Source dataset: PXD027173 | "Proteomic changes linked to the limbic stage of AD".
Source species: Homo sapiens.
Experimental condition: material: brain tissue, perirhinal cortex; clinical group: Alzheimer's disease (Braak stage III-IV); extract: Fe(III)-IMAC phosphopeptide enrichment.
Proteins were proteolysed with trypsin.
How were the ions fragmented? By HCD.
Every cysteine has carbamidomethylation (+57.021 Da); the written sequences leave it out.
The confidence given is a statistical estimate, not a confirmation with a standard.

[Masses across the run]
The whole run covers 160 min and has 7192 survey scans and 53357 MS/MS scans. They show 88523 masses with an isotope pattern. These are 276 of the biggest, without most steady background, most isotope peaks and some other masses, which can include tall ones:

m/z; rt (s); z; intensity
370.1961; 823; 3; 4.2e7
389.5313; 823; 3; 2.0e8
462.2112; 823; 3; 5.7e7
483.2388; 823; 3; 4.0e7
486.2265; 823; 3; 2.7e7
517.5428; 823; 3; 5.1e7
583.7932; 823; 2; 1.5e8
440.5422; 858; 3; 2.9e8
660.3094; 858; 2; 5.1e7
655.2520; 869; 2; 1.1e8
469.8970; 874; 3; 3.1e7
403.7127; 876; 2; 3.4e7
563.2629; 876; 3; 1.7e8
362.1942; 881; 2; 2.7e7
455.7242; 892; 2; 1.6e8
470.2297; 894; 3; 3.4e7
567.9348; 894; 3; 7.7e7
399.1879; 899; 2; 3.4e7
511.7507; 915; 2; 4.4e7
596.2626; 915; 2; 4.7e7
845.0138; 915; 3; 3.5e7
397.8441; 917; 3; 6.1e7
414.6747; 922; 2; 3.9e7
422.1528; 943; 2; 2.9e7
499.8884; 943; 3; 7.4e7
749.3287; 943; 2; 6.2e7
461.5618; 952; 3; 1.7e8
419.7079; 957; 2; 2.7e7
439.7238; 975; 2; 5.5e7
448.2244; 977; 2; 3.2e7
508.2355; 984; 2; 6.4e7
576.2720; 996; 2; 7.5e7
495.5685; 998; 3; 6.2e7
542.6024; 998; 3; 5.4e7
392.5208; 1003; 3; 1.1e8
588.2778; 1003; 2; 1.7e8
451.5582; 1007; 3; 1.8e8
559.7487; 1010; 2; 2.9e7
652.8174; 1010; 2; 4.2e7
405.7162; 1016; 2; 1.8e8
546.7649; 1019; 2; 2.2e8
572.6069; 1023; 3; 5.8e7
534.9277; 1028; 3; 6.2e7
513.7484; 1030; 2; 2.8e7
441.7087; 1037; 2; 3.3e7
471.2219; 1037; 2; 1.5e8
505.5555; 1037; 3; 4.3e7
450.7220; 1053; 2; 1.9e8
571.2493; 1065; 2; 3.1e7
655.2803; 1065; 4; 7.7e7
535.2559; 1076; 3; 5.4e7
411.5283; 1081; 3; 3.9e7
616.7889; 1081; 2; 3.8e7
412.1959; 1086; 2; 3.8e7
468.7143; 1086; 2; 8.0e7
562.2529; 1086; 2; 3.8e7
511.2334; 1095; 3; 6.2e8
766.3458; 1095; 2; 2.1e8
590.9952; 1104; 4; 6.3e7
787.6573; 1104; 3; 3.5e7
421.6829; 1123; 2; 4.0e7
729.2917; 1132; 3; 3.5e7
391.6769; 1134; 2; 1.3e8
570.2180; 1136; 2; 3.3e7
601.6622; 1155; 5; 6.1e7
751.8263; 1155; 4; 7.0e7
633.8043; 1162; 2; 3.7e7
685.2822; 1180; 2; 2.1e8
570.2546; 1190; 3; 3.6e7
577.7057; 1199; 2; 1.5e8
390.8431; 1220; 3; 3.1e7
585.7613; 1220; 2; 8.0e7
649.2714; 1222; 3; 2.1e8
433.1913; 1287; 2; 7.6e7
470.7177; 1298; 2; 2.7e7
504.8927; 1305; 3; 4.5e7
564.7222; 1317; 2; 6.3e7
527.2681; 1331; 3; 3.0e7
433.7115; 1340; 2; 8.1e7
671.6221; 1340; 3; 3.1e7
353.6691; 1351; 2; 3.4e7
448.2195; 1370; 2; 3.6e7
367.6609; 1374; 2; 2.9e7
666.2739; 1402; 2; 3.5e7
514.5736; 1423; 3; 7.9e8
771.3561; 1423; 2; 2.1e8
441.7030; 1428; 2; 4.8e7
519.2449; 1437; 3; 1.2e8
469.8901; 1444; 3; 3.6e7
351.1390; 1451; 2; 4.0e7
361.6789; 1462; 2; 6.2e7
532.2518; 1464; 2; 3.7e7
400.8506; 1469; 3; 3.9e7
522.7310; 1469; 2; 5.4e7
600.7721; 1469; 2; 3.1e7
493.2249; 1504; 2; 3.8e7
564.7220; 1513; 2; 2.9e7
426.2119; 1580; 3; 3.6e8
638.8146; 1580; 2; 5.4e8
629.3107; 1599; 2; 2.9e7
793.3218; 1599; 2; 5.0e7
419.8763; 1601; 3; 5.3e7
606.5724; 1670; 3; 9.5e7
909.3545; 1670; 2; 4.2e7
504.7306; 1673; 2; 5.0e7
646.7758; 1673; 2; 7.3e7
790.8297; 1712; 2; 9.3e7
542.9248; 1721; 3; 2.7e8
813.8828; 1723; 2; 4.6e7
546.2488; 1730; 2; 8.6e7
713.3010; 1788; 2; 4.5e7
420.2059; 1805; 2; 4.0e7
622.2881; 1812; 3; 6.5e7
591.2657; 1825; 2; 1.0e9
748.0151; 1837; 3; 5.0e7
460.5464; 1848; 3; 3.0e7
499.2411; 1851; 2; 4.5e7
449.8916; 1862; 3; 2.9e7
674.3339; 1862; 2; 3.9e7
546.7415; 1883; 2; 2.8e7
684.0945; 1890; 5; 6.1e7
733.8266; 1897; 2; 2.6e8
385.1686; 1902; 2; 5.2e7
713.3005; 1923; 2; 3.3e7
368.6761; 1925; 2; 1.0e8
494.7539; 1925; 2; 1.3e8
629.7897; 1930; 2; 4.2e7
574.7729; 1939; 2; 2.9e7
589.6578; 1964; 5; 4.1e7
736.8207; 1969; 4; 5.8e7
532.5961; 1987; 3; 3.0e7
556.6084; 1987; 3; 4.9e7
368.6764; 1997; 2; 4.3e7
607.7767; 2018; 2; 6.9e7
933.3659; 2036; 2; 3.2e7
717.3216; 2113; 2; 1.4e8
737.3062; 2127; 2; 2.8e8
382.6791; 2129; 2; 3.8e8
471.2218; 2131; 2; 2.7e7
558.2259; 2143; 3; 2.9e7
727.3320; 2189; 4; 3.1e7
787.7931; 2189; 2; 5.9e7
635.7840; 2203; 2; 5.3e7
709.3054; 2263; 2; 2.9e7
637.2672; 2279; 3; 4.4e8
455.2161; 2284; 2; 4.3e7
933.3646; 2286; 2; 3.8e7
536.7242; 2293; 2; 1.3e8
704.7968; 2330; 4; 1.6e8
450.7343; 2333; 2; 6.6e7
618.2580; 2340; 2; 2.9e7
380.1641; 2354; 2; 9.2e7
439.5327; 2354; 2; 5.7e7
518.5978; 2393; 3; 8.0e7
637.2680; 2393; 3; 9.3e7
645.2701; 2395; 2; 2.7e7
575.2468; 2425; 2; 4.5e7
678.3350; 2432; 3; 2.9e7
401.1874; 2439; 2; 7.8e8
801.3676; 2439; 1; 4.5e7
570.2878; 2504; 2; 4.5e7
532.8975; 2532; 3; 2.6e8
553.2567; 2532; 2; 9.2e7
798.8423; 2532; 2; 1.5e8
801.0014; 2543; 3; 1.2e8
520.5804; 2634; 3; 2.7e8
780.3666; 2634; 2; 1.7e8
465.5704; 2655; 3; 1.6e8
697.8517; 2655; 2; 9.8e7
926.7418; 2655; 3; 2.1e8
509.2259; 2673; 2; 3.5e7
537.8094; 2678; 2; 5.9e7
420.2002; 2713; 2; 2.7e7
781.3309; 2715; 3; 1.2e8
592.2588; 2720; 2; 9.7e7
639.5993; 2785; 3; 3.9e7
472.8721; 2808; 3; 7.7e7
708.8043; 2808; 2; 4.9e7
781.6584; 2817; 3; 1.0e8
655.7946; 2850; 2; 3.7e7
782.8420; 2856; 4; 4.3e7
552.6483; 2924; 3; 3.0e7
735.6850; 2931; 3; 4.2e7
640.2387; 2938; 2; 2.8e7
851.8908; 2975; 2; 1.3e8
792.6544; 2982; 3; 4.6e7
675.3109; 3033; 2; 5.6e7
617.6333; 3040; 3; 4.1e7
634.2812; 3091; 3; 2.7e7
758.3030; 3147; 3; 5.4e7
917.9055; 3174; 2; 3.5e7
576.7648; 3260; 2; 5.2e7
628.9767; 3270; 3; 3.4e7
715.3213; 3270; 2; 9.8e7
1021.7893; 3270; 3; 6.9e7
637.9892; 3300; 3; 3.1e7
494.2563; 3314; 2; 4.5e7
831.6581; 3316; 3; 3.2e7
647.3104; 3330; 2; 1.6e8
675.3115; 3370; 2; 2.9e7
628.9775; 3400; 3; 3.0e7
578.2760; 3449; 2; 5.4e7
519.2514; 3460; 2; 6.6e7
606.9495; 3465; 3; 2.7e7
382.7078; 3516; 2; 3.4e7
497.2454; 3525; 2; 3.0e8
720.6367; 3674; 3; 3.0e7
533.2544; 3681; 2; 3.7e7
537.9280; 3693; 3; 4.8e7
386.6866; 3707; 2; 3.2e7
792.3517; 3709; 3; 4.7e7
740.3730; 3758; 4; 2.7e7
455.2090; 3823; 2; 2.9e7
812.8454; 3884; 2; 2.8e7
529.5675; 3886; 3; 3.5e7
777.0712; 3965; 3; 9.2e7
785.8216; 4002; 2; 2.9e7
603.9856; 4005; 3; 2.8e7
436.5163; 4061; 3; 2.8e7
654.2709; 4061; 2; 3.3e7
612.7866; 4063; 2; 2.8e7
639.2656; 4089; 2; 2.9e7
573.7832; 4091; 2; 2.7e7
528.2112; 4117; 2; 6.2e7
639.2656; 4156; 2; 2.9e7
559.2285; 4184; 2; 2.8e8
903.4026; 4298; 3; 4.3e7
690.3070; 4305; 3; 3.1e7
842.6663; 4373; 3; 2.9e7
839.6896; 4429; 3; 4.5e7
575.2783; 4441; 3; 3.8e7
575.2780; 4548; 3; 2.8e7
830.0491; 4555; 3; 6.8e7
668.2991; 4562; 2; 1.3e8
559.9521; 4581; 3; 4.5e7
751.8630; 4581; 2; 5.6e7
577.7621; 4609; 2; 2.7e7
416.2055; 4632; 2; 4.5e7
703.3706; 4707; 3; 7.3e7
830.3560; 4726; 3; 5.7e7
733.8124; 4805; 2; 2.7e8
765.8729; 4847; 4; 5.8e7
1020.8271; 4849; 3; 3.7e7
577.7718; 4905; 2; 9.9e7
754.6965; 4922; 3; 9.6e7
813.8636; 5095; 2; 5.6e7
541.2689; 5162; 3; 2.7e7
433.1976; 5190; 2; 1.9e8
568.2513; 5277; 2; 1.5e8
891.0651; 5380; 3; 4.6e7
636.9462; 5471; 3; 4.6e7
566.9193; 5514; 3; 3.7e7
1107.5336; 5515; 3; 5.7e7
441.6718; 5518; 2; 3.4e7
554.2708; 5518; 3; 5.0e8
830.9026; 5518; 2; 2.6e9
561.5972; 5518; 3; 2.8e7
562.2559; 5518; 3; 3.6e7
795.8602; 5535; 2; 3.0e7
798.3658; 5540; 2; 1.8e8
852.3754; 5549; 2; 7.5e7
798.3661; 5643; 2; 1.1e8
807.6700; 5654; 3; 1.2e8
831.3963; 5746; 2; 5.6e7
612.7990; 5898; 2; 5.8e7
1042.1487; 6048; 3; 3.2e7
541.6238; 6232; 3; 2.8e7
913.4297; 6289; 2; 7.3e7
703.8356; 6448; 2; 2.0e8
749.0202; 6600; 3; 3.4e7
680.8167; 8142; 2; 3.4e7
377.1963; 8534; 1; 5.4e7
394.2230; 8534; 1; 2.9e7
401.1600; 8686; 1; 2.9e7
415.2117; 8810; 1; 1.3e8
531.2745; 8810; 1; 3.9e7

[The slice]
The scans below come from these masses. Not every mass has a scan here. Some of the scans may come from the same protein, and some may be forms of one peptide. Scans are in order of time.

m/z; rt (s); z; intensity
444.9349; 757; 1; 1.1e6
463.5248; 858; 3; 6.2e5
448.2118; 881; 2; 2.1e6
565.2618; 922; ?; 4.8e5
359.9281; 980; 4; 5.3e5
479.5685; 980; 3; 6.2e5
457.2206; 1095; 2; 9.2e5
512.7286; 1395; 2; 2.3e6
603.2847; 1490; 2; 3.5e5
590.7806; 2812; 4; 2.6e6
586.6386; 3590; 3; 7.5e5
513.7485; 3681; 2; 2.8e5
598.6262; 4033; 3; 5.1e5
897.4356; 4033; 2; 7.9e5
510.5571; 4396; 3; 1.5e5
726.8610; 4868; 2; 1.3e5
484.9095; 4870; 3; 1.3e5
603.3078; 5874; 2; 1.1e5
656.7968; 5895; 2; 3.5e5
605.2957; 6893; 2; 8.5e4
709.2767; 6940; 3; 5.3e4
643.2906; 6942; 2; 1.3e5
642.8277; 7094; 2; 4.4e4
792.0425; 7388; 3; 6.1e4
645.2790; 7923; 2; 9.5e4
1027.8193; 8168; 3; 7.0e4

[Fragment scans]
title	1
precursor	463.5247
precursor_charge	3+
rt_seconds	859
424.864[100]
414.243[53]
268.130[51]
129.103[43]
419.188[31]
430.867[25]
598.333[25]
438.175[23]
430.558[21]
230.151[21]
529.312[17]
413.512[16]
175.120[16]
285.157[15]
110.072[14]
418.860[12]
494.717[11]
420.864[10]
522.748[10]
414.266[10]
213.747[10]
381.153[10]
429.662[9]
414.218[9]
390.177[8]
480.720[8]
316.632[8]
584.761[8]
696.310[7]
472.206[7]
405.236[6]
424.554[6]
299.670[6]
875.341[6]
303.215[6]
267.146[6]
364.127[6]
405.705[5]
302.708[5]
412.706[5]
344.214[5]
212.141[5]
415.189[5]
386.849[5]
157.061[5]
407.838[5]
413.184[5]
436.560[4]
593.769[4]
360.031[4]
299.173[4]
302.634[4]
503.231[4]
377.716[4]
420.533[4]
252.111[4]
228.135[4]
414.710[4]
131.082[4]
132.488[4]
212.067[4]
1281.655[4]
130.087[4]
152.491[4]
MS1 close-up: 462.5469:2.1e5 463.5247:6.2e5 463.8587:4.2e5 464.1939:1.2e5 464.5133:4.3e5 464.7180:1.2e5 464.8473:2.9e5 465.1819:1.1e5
Interpreted peaks: 252.111 b4 2+, 316.632 b5 2+, 381.153 b6 2+, 875.341 b7, 438.175 b7 2+, 494.717 b8 2+, 129.103 y1-H2O, 130.087 y1-NH3, 212.067 b2-NH3, 429.662 b7-NH3 2+, 430.867 parent-H3PO4 3+, 110.072 immonium H
Candidate: NNHHEENISS(+79.97)K
Match probability: 70%
Could also be: NNHHEENIS(+79.97)SK (prob. 20%)

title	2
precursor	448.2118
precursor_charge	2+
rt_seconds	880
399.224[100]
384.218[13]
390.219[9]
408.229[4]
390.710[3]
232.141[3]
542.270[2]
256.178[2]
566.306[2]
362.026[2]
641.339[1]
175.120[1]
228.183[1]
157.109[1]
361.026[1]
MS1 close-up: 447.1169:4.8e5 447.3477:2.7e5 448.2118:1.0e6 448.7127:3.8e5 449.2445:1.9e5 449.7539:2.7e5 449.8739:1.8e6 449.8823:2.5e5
Interpreted peaks: 175.120 y1, 232.141 y2, 256.178 b2, 157.109 y1-H2O, 542.270 y6-H3PO4, 641.339 y7-H3PO4, 566.306 b6-H3PO4, 228.183 a2, 399.224 parent-H3PO4 2+
Candidate: RVPGSS(+79.97)GR
Match probability: 50%
Could also be: RVPGS(+79.97)SGR (prob. 45%)

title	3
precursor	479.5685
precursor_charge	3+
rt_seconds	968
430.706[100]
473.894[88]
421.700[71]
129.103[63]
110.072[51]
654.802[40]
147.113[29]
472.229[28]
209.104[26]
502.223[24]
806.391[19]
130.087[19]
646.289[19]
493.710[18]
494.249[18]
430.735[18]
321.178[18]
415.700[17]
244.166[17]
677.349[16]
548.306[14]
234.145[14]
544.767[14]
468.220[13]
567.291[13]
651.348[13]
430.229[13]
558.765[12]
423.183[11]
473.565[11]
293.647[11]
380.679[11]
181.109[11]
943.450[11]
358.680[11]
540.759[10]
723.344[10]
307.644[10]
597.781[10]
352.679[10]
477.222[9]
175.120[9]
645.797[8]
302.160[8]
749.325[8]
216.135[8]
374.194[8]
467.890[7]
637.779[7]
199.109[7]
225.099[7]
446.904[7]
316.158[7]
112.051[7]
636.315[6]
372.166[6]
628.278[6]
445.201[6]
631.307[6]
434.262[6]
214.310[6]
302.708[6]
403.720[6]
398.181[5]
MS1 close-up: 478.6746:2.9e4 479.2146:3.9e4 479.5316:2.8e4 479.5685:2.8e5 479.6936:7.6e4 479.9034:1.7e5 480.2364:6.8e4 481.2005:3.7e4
Interpreted peaks: 147.113 y1, 234.145 y2, 321.178 y3, 434.262 y4, 548.306 y5, 677.349 y6, 806.391 y7, 943.450 y8, 472.229 y8 2+, 540.759 y9 2+, 597.781 y10 2+, 654.802 y11 2+, 494.249 b4, 631.307 b5, 316.158 b5 2+, 380.679 b6 2+, 445.201 b7 2+, 502.223 b8 2+, 558.765 b9 2+, 645.797 b11 2+, 129.103 y1-H2O, 130.087 y1-NH3, 216.135 y2-H2O, 646.289 y11-NH3 2+, 477.222 b4-NH3, 307.644 b5-NH3 2+, 372.166 b6-NH3 2+, 493.710 b8-NH3 2+, 473.565 parent-H2O 3+, 473.894 parent-NH3 3+, 110.072 immonium H
Candidate: KNNHHEENISSK
Match probability: 99%

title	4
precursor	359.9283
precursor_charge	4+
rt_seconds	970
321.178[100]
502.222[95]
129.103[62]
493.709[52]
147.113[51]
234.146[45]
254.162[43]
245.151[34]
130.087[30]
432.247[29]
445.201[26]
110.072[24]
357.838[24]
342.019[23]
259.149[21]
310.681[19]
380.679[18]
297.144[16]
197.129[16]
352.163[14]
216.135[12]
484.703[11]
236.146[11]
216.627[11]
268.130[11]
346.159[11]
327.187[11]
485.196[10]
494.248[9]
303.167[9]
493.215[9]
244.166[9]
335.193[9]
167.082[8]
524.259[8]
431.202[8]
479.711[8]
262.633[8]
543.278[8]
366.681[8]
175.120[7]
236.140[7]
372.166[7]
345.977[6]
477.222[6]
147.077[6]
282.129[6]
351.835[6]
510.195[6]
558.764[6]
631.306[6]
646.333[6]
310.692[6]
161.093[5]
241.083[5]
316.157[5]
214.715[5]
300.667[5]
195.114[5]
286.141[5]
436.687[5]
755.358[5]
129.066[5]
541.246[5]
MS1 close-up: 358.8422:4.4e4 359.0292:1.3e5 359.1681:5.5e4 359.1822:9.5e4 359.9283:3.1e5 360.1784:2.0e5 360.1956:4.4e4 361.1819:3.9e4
Same neutral mass as scan 3, in a different charge state and at about the same time. The peaks in common include that scan's b5 2+, b6 2+, b7 2+, b8 2+, b9 2+, y1, y2 and y3.
Interpreted peaks: 147.113 y1, 234.146 y2, 321.178 y3, 161.093 y3 2+, 494.248 b4, 631.306 b5, 316.157 b5 2+, 380.679 b6 2+, 445.201 b7 2+, 502.222 b8 2+, 558.764 b9 2+, 129.103 y1-H2O, 130.087 y1-NH3, 216.135 y2-H2O, 303.167 y3-H2O, 477.222 b4-NH3, 372.166 b6-NH3 2+, 436.687 b7-NH3 2+, 493.215 b8-H2O 2+, 493.709 b8-NH3 2+, 510.195 int HEEN, 110.072 immonium H
Candidate: KNNHHEENISSK
Match probability: 99%

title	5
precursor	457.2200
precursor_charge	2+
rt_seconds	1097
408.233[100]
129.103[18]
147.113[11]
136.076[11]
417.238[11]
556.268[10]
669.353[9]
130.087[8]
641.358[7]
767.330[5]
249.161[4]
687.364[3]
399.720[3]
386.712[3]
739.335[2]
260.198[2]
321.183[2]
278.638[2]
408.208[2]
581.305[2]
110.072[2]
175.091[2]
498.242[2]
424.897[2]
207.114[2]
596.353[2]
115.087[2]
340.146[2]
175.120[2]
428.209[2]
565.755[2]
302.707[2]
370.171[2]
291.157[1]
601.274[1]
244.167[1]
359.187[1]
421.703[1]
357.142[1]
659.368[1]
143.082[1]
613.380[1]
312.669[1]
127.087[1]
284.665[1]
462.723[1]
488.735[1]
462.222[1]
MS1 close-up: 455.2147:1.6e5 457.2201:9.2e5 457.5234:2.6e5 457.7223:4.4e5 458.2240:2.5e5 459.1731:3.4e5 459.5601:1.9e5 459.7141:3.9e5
Interpreted peaks: 147.113 y1, 260.198 y2, 421.703 y6 2+, 359.187 b3, 767.330 b6, 129.103 y1-H2O, 130.087 y1-NH3, 613.380 y5-H3PO4, 428.209 b4-H3PO4, 556.268 b5-H3PO4, 278.638 b5-H3PO4 2+, 669.353 b6-H3PO4, 175.091 a2, 739.335 a6, 408.233 parent-H3PO4 2+
Candidate: AMRS(+79.97)QLK
Match probability: 99%

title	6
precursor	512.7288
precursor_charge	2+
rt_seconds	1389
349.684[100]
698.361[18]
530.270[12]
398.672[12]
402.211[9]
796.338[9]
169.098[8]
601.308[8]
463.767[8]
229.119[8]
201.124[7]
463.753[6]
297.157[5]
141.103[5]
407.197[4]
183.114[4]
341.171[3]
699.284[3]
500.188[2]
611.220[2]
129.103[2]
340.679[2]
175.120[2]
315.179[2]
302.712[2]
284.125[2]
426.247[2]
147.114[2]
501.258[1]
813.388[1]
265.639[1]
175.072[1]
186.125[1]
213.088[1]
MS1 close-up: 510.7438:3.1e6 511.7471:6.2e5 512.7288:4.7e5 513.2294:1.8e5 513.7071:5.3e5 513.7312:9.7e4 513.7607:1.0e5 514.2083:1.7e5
Interpreted peaks: 175.120 y1, 500.188 y4, 699.284 y6, 796.338 y7, 398.672 y7 2+, 229.119 b2, 315.179 y3-H3PO4, 402.211 y4-H3PO4, 530.270 y5-H3PO4, 611.220 y5-NH3, 265.639 y5-H3PO4 2+, 601.308 y6-H3PO4, 698.361 y7-H3PO4, 349.684 y7-H3PO4 2+, 813.388 y8-H3PO4, 407.197 y8-H3PO4 2+, 201.124 a2, 141.103 int PA-CO, 169.098 int PA, 213.088 int DP, 284.125 int DPA, 297.157 int PAQ
Candidate: LDPAQSAS(+79.97)R
Match probability: 65%
Could also be: LDPAQS(+79.97)ASR (prob. 35%)

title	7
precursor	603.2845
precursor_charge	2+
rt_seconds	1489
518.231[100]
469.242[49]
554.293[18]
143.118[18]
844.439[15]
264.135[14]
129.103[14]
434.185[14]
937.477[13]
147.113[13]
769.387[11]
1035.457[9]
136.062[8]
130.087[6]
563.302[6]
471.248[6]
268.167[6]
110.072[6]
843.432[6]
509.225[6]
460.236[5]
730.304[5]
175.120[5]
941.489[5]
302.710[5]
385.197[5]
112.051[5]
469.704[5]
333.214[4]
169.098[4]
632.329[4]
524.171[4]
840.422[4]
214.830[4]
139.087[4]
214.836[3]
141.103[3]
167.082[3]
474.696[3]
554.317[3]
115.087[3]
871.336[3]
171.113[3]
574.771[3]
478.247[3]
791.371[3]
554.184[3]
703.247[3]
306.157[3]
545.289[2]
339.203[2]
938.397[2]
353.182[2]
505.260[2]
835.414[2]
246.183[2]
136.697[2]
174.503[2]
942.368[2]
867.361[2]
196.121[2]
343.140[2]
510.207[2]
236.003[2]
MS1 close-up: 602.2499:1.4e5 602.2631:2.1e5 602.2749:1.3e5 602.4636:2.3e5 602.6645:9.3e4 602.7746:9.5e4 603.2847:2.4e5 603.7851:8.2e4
Interpreted peaks: 147.113 y1, 246.183 y2, 333.214 y3, 563.302 y5, 730.304 y6, 867.361 y7, 434.185 y7 2+, 938.397 y8, 469.704 y8 2+, 1035.457 y9, 518.231 y9 2+, 574.771 y10 2+, 171.113 b2, 268.167 b3, 339.203 b4, 129.103 y1-H2O, 130.087 y1-NH3, 632.329 y6-H3PO4, 769.387 y7-H3PO4, 385.197 y7-H3PO4 2+, 840.422 y8-H3PO4, 937.477 y9-H3PO4, 469.242 y9-H3PO4 2+, 509.225 y9-H2O 2+, 545.289 b6-H3PO4, 942.368 b9-H2O, 143.118 a2, 554.293 parent-H3PO4 2+, 141.103 int PA-CO, 169.098 int PA, 306.157 int PAH, 703.247 int PAHS(+79.97)TE, 110.072 immonium H
Candidate: GLPAHS(+79.97)TESVK
Match probability: 90%
Could also be: GLPAHST(+79.97)ESVK (prob. 10%)

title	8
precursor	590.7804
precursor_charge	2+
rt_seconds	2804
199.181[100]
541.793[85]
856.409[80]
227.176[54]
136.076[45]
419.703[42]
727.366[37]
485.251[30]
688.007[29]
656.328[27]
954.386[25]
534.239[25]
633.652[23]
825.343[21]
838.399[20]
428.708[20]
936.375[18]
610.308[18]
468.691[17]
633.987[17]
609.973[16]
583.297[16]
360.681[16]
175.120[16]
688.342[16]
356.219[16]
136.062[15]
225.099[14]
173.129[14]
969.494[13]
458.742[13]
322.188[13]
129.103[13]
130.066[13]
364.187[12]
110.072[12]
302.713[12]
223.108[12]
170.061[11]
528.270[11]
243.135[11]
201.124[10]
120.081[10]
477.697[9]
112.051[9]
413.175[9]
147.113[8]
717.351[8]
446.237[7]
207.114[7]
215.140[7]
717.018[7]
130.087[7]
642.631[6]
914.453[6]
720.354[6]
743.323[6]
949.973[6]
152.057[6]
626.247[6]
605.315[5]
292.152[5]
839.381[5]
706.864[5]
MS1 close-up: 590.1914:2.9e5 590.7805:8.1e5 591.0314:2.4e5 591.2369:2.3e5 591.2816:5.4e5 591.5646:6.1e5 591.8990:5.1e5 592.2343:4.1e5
Interpreted peaks: 175.120 y1, 322.188 y2, 626.247 y4, 825.343 y6, 413.175 y6 2+, 954.386 y7, 477.697 y7 2+, 534.239 y8 2+, 227.176 b2, 356.219 b3, 528.270 y4-H3PO4, 656.328 y5-H3PO4, 727.366 y6-H3PO4, 364.187 y6-H3PO4 2+, 856.409 y7-H3PO4, 936.375 y7-H2O, 428.708 y7-H3PO4 2+, 468.691 y7-H2O 2+, 969.494 y8-H3PO4, 485.251 y8-H3PO4 2+, 199.181 a2, 541.793 parent-H3PO4 2+, 215.140 int LE-CO, 243.135 int LE, 110.072 immonium H, 120.081 immonium F
Candidate: LLEAQS(+79.97)HFR
Match probability: 99%

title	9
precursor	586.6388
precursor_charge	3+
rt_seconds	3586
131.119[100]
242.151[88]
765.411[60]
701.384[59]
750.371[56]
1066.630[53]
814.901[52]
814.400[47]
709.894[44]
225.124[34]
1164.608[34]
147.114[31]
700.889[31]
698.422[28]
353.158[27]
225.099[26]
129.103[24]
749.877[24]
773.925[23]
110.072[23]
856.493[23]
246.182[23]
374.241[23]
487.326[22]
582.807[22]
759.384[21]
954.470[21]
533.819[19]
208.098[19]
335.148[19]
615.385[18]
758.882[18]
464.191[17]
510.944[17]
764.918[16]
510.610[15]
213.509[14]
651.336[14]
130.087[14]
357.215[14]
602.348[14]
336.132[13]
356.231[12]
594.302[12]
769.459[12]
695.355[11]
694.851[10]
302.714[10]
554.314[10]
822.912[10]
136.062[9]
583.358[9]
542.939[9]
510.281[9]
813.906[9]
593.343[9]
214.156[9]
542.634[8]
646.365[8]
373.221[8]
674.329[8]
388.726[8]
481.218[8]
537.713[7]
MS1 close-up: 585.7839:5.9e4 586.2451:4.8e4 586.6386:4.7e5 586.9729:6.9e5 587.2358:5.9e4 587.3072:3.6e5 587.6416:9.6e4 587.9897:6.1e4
Interpreted peaks: 147.114 y1, 246.182 y2, 374.241 y3, 487.326 y4, 615.385 y5, 954.470 y8, 1164.608 y10, 582.807 y10 2+, 651.336 y11 2+, 694.851 y12 2+, 758.882 y13 2+, 822.912 y14 2+, 242.151 b2, 594.302 b5, 129.103 y1-H2O, 130.087 y1-NH3, 356.231 y3-H2O, 357.215 y3-NH3, 698.422 y6-H3PO4, 769.459 y7-H3PO4, 856.493 y8-H3PO4, 1066.630 y10-H3PO4, 533.819 y10-H3PO4 2+, 602.348 y11-H3PO4 2+, 709.894 y13-H3PO4 2+, 749.877 y13-H2O 2+, 750.371 y13-NH3 2+, 773.925 y14-H3PO4 2+, 813.906 y14-H2O 2+, 814.400 y14-NH3 2+, 225.124 b2-NH3, 674.329 b6-NH3, 214.156 a2, 225.099 int SH, 335.148 int QSH-H2O, 353.158 int QSH, 481.218 int QQSH, 110.072 immonium H, 695.355 y12 2+ iso1, 759.384 y13 2+ iso1, 814.901 y14-NH3 2+ iso1
Candidate: LQQSHPLSAT(+79.97)QIQVK
Match probability: 80%
Could also be: LQQSHPLS(+79.97)ATQIQVK (prob. 20%)

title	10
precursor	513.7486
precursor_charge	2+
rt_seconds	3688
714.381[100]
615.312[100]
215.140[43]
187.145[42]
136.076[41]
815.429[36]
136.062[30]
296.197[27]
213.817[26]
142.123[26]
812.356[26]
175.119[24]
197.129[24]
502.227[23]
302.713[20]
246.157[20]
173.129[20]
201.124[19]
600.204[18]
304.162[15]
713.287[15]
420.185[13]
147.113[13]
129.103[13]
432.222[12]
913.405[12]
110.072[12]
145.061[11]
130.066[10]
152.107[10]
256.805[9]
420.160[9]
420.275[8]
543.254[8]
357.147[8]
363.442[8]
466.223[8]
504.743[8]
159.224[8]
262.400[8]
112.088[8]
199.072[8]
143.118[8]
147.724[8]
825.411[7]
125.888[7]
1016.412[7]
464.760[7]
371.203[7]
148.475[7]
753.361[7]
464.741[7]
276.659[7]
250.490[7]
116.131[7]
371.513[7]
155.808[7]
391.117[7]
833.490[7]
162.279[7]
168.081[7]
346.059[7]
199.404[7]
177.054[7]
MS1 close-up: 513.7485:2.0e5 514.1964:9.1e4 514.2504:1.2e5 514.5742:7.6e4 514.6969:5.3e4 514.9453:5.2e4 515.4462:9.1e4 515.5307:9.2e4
Interpreted peaks: 175.119 y1, 304.162 y2, 600.204 y4, 713.287 y5, 357.147 y5 2+, 812.356 y6, 913.405 y7, 215.140 b2, 502.227 y4-H3PO4, 615.312 y5-H3PO4, 714.381 y6-H3PO4, 815.429 y7-H3PO4, 197.129 b2-H2O, 296.197 b3-H2O, 187.145 a2, 464.760 parent-H3PO4 2+, 504.743 parent-H2O 2+, 173.129 int TV-CO, 201.124 int TV, 112.088 immonium R-NH3
Candidate: LTVLS(+79.97)EER
Match probability: 99%

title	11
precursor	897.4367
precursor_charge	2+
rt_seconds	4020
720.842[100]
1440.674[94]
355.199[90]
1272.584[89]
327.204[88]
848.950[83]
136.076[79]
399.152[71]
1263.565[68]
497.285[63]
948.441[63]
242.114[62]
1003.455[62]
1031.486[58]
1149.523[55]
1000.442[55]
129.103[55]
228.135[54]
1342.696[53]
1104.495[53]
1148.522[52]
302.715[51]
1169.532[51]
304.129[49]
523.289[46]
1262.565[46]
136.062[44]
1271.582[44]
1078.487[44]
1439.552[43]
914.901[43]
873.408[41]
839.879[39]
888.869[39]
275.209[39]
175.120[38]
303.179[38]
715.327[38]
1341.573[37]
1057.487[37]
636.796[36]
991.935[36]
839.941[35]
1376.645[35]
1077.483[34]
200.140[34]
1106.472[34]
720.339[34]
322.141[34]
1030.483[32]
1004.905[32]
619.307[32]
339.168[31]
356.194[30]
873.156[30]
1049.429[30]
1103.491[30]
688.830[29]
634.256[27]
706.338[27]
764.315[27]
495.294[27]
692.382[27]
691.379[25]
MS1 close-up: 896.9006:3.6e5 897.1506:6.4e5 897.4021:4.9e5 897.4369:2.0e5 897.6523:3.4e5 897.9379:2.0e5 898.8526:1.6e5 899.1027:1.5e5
Interpreted peaks: 175.120 y1, 497.285 y5, 1103.491 y11, 1271.582 y13, 720.339 y15 2+, 242.114 b3, 355.199 b4, 523.289 b6, 691.379 b8, 327.204 a4, 495.294 a6
Candidate: PSGLPAPAPGPTSS(+79.97)PGPAR
Match probability: 65%
Could also be: PSGLPAPAPGPTS(+79.97)SPGPAR (prob. 10%); PSGLPAPAPGPT(+79.97)SSPGPAR (prob. 5%)

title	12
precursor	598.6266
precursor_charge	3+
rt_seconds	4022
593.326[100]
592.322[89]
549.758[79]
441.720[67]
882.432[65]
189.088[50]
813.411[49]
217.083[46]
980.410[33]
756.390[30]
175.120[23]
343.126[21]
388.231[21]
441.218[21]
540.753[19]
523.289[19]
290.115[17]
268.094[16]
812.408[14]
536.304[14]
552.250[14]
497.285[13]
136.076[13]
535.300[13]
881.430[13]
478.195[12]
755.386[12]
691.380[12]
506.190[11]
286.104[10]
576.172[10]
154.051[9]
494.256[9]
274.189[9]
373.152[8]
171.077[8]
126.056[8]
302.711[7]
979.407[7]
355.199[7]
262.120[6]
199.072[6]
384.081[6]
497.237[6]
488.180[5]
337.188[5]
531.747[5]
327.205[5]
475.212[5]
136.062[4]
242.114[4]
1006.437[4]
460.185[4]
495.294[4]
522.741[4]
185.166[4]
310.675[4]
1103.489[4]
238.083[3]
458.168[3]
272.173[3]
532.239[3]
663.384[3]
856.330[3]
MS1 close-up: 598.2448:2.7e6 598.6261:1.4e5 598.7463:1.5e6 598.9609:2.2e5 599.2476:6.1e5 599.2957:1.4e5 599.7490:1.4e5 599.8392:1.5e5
Interpreted peaks: 175.120 y1, 497.285 y5, 475.212 y9 2+, 1006.437 y10, 1103.489 y11, 552.250 y11 2+, 242.114 b3, 355.199 b4, 523.289 b6, 691.380 b8, 337.188 b4-H2O, 327.205 a4, 495.294 a6, 663.384 a8
Candidate: PSGLPAPAPGPTSS(+79.97)PGPAR
Match probability: 65%
Could also be: PSGLPAPAPGPTS(+79.97)SPGPAR (prob. 20%); PSGLPAPAPGPT(+79.97)SSPGPAR (prob. 5%)

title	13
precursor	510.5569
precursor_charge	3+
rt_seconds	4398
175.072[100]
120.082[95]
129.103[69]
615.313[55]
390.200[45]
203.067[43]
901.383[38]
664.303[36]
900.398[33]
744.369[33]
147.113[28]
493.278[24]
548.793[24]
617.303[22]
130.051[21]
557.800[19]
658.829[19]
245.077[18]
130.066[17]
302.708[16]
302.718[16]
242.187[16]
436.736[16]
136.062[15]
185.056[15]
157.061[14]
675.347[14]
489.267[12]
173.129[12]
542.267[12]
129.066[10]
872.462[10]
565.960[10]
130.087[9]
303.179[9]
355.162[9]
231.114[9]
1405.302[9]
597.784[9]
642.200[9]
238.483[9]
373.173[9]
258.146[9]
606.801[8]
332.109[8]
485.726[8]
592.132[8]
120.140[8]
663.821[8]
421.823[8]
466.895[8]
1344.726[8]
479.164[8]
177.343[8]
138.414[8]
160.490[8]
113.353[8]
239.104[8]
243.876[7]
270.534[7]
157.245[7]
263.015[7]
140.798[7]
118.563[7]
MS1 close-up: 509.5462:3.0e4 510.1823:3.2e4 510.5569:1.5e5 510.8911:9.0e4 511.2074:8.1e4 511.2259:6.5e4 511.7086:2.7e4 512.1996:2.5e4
Interpreted peaks: 147.113 y1, 390.200 y3, 489.267 y4, 675.347 y5, 485.726 y7 2+, 542.267 y8 2+, 664.303 y10 2+, 203.067 b2, 129.103 y1-H2O, 130.087 y1-NH3, 258.146 y2-H2O, 373.173 y3-NH3, 744.369 y6-H3PO4, 872.462 y7-H3PO4, 436.736 y7-H3PO4 2+, 493.278 y8-H3PO4 2+, 557.800 y9-H3PO4 2+, 597.784 y9-H2O 2+, 615.313 y10-H3PO4 2+, 658.829 y11-H3PO4 2+, 185.056 b2-H2O, 175.072 a2, 242.187 int LK, 245.077 int DE, 332.109 int SDE
Candidate: DSDELKS(+79.97)WVNEK
Match probability: 99%

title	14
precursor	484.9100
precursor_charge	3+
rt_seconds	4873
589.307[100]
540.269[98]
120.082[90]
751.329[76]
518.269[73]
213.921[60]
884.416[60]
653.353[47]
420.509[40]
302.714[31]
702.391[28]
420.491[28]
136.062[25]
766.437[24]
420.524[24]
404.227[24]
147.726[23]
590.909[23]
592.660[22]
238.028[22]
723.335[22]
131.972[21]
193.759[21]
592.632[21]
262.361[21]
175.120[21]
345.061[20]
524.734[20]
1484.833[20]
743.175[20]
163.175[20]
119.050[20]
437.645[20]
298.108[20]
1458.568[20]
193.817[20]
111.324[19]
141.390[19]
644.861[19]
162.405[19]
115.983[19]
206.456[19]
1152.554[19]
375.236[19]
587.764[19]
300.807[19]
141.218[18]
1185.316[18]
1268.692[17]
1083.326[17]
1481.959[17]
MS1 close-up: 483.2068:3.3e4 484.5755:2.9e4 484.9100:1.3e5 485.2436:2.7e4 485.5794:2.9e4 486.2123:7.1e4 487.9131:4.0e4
Interpreted peaks: 175.120 y1, 404.227 y4, 518.269 y5, 589.307 y6, 702.391 y7, 751.329 b5, 540.269 b4-H3PO4, 653.353 b5-H3PO4, 766.437 b6-H3PO4, 723.335 a5
Candidate: RWS(+79.97)QLLANSAAR
Match probability: 99%

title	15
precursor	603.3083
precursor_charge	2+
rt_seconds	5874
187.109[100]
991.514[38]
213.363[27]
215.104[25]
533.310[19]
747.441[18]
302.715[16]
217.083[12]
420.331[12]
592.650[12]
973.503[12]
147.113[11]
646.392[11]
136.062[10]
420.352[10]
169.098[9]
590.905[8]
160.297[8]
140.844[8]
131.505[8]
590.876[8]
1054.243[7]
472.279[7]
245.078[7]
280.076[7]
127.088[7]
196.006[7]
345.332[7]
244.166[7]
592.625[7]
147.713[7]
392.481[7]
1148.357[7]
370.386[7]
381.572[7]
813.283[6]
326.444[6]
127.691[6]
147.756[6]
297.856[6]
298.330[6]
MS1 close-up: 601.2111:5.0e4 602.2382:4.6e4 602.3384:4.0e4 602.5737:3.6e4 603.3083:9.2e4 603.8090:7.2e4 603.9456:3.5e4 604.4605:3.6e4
Interpreted peaks: 147.113 y1, 533.310 y4, 646.392 y5, 747.441 y6, 991.514 y8, 215.104 b2, 973.503 y8-H2O, 187.109 a2, 217.083 int DE-CO, 245.078 int DE
Candidate: DVDETISWIK
Match probability: 99%

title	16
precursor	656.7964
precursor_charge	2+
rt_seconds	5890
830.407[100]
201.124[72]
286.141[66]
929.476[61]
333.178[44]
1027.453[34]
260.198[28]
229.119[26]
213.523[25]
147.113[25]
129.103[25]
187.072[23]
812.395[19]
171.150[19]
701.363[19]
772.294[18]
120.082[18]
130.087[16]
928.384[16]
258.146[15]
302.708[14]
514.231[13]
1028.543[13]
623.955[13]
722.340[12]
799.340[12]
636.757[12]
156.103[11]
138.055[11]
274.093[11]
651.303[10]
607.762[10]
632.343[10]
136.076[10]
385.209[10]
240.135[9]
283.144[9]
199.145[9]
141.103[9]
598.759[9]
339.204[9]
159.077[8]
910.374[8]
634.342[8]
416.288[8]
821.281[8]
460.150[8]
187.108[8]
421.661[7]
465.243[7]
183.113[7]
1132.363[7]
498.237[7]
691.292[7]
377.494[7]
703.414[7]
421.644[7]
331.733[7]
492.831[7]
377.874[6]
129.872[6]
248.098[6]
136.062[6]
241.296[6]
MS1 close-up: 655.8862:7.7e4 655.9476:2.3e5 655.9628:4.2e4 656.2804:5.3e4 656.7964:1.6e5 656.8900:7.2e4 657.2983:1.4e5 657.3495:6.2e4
Interpreted peaks: 147.113 y1, 333.178 y3, 632.343 y5, 799.340 y6, 928.384 y7, 1027.453 y8, 514.231 y8 2+, 187.072 b2, 286.141 b3, 385.209 b4, 129.103 y1-H2O, 130.087 y1-NH3, 701.363 y6-H3PO4, 830.407 y7-H3PO4, 910.374 y7-H2O, 929.476 y8-H3PO4, 465.243 y8-H3PO4 2+, 1028.543 y9-H3PO4, 159.077 a2, 258.146 a3, 171.150 int VV-CO, 199.145 int VV, 201.124 int VE-CO, 229.119 int VE
Candidate: ADVVES(+79.97)WIGEK
Match probability: 99%

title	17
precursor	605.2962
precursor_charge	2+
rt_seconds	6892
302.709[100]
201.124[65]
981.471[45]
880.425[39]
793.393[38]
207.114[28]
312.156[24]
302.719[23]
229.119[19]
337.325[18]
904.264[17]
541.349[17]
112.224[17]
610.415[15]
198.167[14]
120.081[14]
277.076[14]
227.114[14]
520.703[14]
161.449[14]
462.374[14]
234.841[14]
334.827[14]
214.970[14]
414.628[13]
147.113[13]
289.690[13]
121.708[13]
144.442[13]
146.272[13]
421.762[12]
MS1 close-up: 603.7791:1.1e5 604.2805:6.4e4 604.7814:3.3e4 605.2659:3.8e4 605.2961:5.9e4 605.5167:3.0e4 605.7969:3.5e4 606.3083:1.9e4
Interpreted peaks: 147.113 y1, 793.393 y6, 880.425 y7, 981.471 y8, 229.119 b2, 312.156 b3-H2O, 201.124 a2
Candidate: DLTSWVTEMK
Match probability: 85%

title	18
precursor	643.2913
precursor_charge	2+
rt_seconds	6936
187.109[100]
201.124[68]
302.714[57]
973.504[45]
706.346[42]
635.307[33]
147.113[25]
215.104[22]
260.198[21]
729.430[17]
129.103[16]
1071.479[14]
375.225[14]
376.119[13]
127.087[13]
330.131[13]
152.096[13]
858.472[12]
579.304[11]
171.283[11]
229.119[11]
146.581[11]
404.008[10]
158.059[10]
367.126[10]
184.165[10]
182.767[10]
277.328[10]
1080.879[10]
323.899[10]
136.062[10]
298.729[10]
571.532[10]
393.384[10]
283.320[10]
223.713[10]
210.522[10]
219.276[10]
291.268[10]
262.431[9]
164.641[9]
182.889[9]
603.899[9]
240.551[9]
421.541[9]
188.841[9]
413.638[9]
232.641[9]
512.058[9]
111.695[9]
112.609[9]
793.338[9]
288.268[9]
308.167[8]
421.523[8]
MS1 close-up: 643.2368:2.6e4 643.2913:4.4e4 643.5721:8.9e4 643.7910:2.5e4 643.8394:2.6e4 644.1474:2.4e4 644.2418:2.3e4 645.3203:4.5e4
Compared with scan 15, the neutral mass is about 79.97 Da heavier. Shared peaks include that scan's b2 and y1. Shifted by that mass: that scan's y8 to 1071.479.
Interpreted peaks: 147.113 y1, 260.198 y2, 1071.479 y8, 215.104 b2, 330.131 b3, 129.103 y1-H2O, 729.430 y6-H3PO4, 858.472 y7-H3PO4, 973.504 y8-H3PO4, 187.109 a2
Candidate: DVDETIS(+79.97)WIK
Match probability: 65%
Could also be: DVDET(+79.97)ISWIK (prob. 30%)

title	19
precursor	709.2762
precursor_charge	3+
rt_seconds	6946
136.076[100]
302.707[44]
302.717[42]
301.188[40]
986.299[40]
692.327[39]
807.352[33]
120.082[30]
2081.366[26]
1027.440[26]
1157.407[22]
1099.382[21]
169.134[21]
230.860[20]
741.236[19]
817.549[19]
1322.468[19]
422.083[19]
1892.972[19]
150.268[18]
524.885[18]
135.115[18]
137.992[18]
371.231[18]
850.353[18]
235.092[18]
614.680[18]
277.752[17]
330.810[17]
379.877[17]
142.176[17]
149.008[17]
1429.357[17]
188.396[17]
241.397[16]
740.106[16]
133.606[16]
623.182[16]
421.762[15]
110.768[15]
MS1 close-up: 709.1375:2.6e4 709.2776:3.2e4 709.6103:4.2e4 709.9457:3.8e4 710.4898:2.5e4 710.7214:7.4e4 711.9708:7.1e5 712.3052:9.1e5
Interpreted peaks: 301.188 y3, 692.327 y6, 807.352 y7, 1027.440 y9, 986.299 b7, 1099.382 b8, 120.082 immonium F, 136.076 immonium Y
Candidate: (+42.01)-MY(+79.97)TSHEDIGYDFEDGPK
Match probability: 80%
Could also be: (+42.01)-MYTS(+79.97)HEDIGYDFEDGPK (prob. 5%)

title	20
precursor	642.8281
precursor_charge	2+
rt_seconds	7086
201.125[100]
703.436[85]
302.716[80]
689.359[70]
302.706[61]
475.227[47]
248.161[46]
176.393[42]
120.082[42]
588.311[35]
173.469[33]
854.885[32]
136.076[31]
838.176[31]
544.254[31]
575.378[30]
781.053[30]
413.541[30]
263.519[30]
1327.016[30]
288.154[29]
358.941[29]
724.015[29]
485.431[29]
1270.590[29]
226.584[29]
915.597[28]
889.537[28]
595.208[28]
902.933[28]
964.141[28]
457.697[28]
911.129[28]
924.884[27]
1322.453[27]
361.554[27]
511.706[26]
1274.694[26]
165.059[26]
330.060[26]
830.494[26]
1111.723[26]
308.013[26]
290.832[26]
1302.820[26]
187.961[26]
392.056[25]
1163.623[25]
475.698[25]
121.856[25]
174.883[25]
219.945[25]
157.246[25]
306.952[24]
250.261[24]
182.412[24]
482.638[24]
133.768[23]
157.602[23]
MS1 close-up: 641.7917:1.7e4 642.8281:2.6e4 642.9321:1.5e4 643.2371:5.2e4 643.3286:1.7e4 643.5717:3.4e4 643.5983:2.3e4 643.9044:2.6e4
Interpreted peaks: 248.161 y2, 575.378 y5, 703.436 y6, 889.537 y8, 201.125 a2
Candidate: DLS(+79.97)SVQTLLTK
Match probability: 85%
Could also be: DLSS(+79.97)VQTLLTK (prob. 5%)

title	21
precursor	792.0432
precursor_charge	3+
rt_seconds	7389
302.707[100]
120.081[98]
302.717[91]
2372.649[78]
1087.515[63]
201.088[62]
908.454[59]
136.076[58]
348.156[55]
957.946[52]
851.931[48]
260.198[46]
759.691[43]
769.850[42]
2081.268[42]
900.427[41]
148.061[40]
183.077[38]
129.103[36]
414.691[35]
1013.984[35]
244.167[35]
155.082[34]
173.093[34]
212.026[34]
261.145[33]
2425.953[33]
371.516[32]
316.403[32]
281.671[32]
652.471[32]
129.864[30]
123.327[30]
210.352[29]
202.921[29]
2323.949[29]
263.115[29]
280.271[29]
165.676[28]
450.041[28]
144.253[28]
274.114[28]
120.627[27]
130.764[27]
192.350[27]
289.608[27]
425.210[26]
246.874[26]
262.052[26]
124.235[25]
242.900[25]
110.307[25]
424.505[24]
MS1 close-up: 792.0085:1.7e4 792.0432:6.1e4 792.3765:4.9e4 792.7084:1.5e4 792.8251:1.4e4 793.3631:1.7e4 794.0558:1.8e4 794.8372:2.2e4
Interpreted peaks: 260.198 y2, 900.427 y16 2+, 1013.984 y18 2+, 1087.515 y19 2+, 201.088 b2, 348.156 b3, 129.103 y1-H2O, 908.454 y17-H3PO4 2+, 183.077 b2-H2O, 173.093 a2, 120.081 immonium F
Candidate: EAFLNTEDKGDSLDS(+79.97)VEALIK
Match probability: 70%
Could also be: EAFLNTEDKGDS(+79.97)LDSVEALIK (prob. 15%)

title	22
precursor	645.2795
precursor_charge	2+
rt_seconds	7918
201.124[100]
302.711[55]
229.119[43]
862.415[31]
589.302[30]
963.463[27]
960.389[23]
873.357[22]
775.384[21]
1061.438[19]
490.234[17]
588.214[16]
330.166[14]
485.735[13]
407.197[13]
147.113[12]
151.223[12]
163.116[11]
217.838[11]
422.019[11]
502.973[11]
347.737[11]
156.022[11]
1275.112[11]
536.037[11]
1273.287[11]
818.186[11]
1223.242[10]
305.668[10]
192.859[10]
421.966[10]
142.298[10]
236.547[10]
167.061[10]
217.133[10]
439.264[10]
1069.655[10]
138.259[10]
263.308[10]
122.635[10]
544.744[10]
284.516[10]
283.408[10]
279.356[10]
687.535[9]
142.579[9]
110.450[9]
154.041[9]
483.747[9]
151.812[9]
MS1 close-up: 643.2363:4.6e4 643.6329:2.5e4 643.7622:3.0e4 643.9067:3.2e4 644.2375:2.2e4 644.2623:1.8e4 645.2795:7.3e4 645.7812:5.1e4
Against scan 17, this peptide measures about 79.97 Da heavier. The peaks in common include that scan's b2 and y1. Shifted by that mass: that scan's y6 to 873.357, y7 to 960.389, y8 to 1061.438.
Interpreted peaks: 147.113 y1, 407.197 y3, 588.214 y4, 873.357 y6, 960.389 y7, 1061.438 y8, 229.119 b2, 330.166 b3, 490.234 y4-H3PO4, 589.302 y5-H3PO4, 775.384 y6-H3PO4, 862.415 y7-H3PO4, 963.463 y8-H3PO4, 201.124 a2
Candidate: DLTSWVT(+79.97)EMK
Match probability: 99%

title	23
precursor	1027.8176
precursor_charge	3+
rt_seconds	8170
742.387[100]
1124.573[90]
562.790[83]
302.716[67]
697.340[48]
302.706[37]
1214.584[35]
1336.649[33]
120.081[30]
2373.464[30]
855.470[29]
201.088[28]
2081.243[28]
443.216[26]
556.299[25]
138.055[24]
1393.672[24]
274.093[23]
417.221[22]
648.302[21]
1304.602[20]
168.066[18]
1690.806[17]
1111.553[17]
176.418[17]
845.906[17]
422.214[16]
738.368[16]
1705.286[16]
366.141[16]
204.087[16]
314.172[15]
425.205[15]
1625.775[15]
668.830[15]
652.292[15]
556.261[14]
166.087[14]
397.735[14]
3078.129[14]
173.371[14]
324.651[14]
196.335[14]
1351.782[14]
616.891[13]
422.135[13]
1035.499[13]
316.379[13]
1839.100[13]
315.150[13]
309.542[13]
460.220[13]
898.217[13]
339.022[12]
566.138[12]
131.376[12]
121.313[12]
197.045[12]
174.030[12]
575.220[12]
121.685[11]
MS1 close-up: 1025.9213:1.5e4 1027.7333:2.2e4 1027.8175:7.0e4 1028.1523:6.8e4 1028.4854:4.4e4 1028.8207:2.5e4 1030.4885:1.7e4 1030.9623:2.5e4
Interpreted peaks: 417.221 y3, 742.387 y6, 855.470 y7, 1124.573 y10, 562.790 y10 2+, 1336.649 y12, 668.830 y12 2+, 1393.672 y13, 697.340 y13 2+, 1690.806 y16, 845.906 y16 2+, 201.088 b2, 314.172 b3, 443.216 b4, 556.299 b5, 1111.553 b10, 1214.584 y23-H3PO4 2+, 425.205 b4-H2O, 556.261 int PDTEL
Candidate: EALELPDTELLS(+79.97)PEAGPDPGDLPLDNQR
Match probability: 85%

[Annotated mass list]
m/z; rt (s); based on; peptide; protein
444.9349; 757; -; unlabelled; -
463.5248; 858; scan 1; NNHHEENISS(+79.97)K (site uncertain); SPTAN1
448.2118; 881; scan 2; RVPGSS(+79.97)GR (site uncertain); OXSR1
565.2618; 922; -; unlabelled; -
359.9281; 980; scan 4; KNNHHEENISSK; SPTAN1
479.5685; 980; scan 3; KNNHHEENISSK; SPTAN1
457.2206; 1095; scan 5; AMRS(+79.97)QLK; SPTAN1
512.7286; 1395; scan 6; LDPAQSAS(+79.97)R (site uncertain); SPTAN1
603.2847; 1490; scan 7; GLPAHS(+79.97)TESVK (site uncertain); SLC16A14
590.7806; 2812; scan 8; LLEAQS(+79.97)HFR; SPTAN1
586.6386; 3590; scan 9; LQQSHPLSAT(+79.97)QIQVK (site uncertain); SPTAN1
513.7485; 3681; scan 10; LTVLS(+79.97)EER; SPTAN1
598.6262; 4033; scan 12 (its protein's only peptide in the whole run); PSGLPAPAPGPTSS(+79.97)PGPAR (site uncertain); TTC9B (rests on one peptide)
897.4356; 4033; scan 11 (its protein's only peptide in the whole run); PSGLPAPAPGPTSS(+79.97)PGPAR (uncertain); TTC9B, if the peptide is right (rests on one peptide)
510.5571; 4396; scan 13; DSDELKS(+79.97)WVNEK; SPTAN1
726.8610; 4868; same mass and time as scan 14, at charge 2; RWS(+79.97)QLLANSAAR; SPTAN1
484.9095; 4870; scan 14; RWS(+79.97)QLLANSAAR; SPTAN1
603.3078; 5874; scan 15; DVDETISWIK; SPTAN1
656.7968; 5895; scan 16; ADVVES(+79.97)WIGEK; SPTAN1
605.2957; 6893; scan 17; DLTSWVTEMK; SPTAN1
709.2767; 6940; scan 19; (+42.01)-MY(+79.97)TSHEDIGYDFEDGPK (site uncertain); SLC16A14
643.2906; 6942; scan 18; DVDETIS(+79.97)WIK (site uncertain); SPTAN1
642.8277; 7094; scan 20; DLS(+79.97)SVQTLLTK (site uncertain); SPTAN1
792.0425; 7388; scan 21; EAFLNTEDKGDSLDS(+79.97)VEALIK (site uncertain); SPTAN1
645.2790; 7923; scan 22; DLTSWVT(+79.97)EMK; SPTAN1
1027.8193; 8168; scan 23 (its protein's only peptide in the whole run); EALELPDTELLS(+79.97)PEAGPDPGDLPLDNQR; PDE4C (rests on one peptide)

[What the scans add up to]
- Scans 1, 3, 4, 5, 6, 8, 9, 10, 13, 14, 15, 16, 17, 18, 20, 21 and 22: 14 peptides of Spectrin alpha chain, non-erythrocytic 1 (SPTAN1, Q13813). These scans cover residues 263-272, 321-335, 372-381, 442-449, 581-592, 1024-1032, 1465-1485, 1939-1950, 1985-1995, 2007-2017, 2064-2075, 2079-2087 and 2257-2263 of its 2472 residues.
- Scans 7 and 19: 2 peptides of Monocarboxylate transporter 14 (SLC16A14, Q7RTX9). These scans cover residues 1-17 and 228-238 of its 510 residues.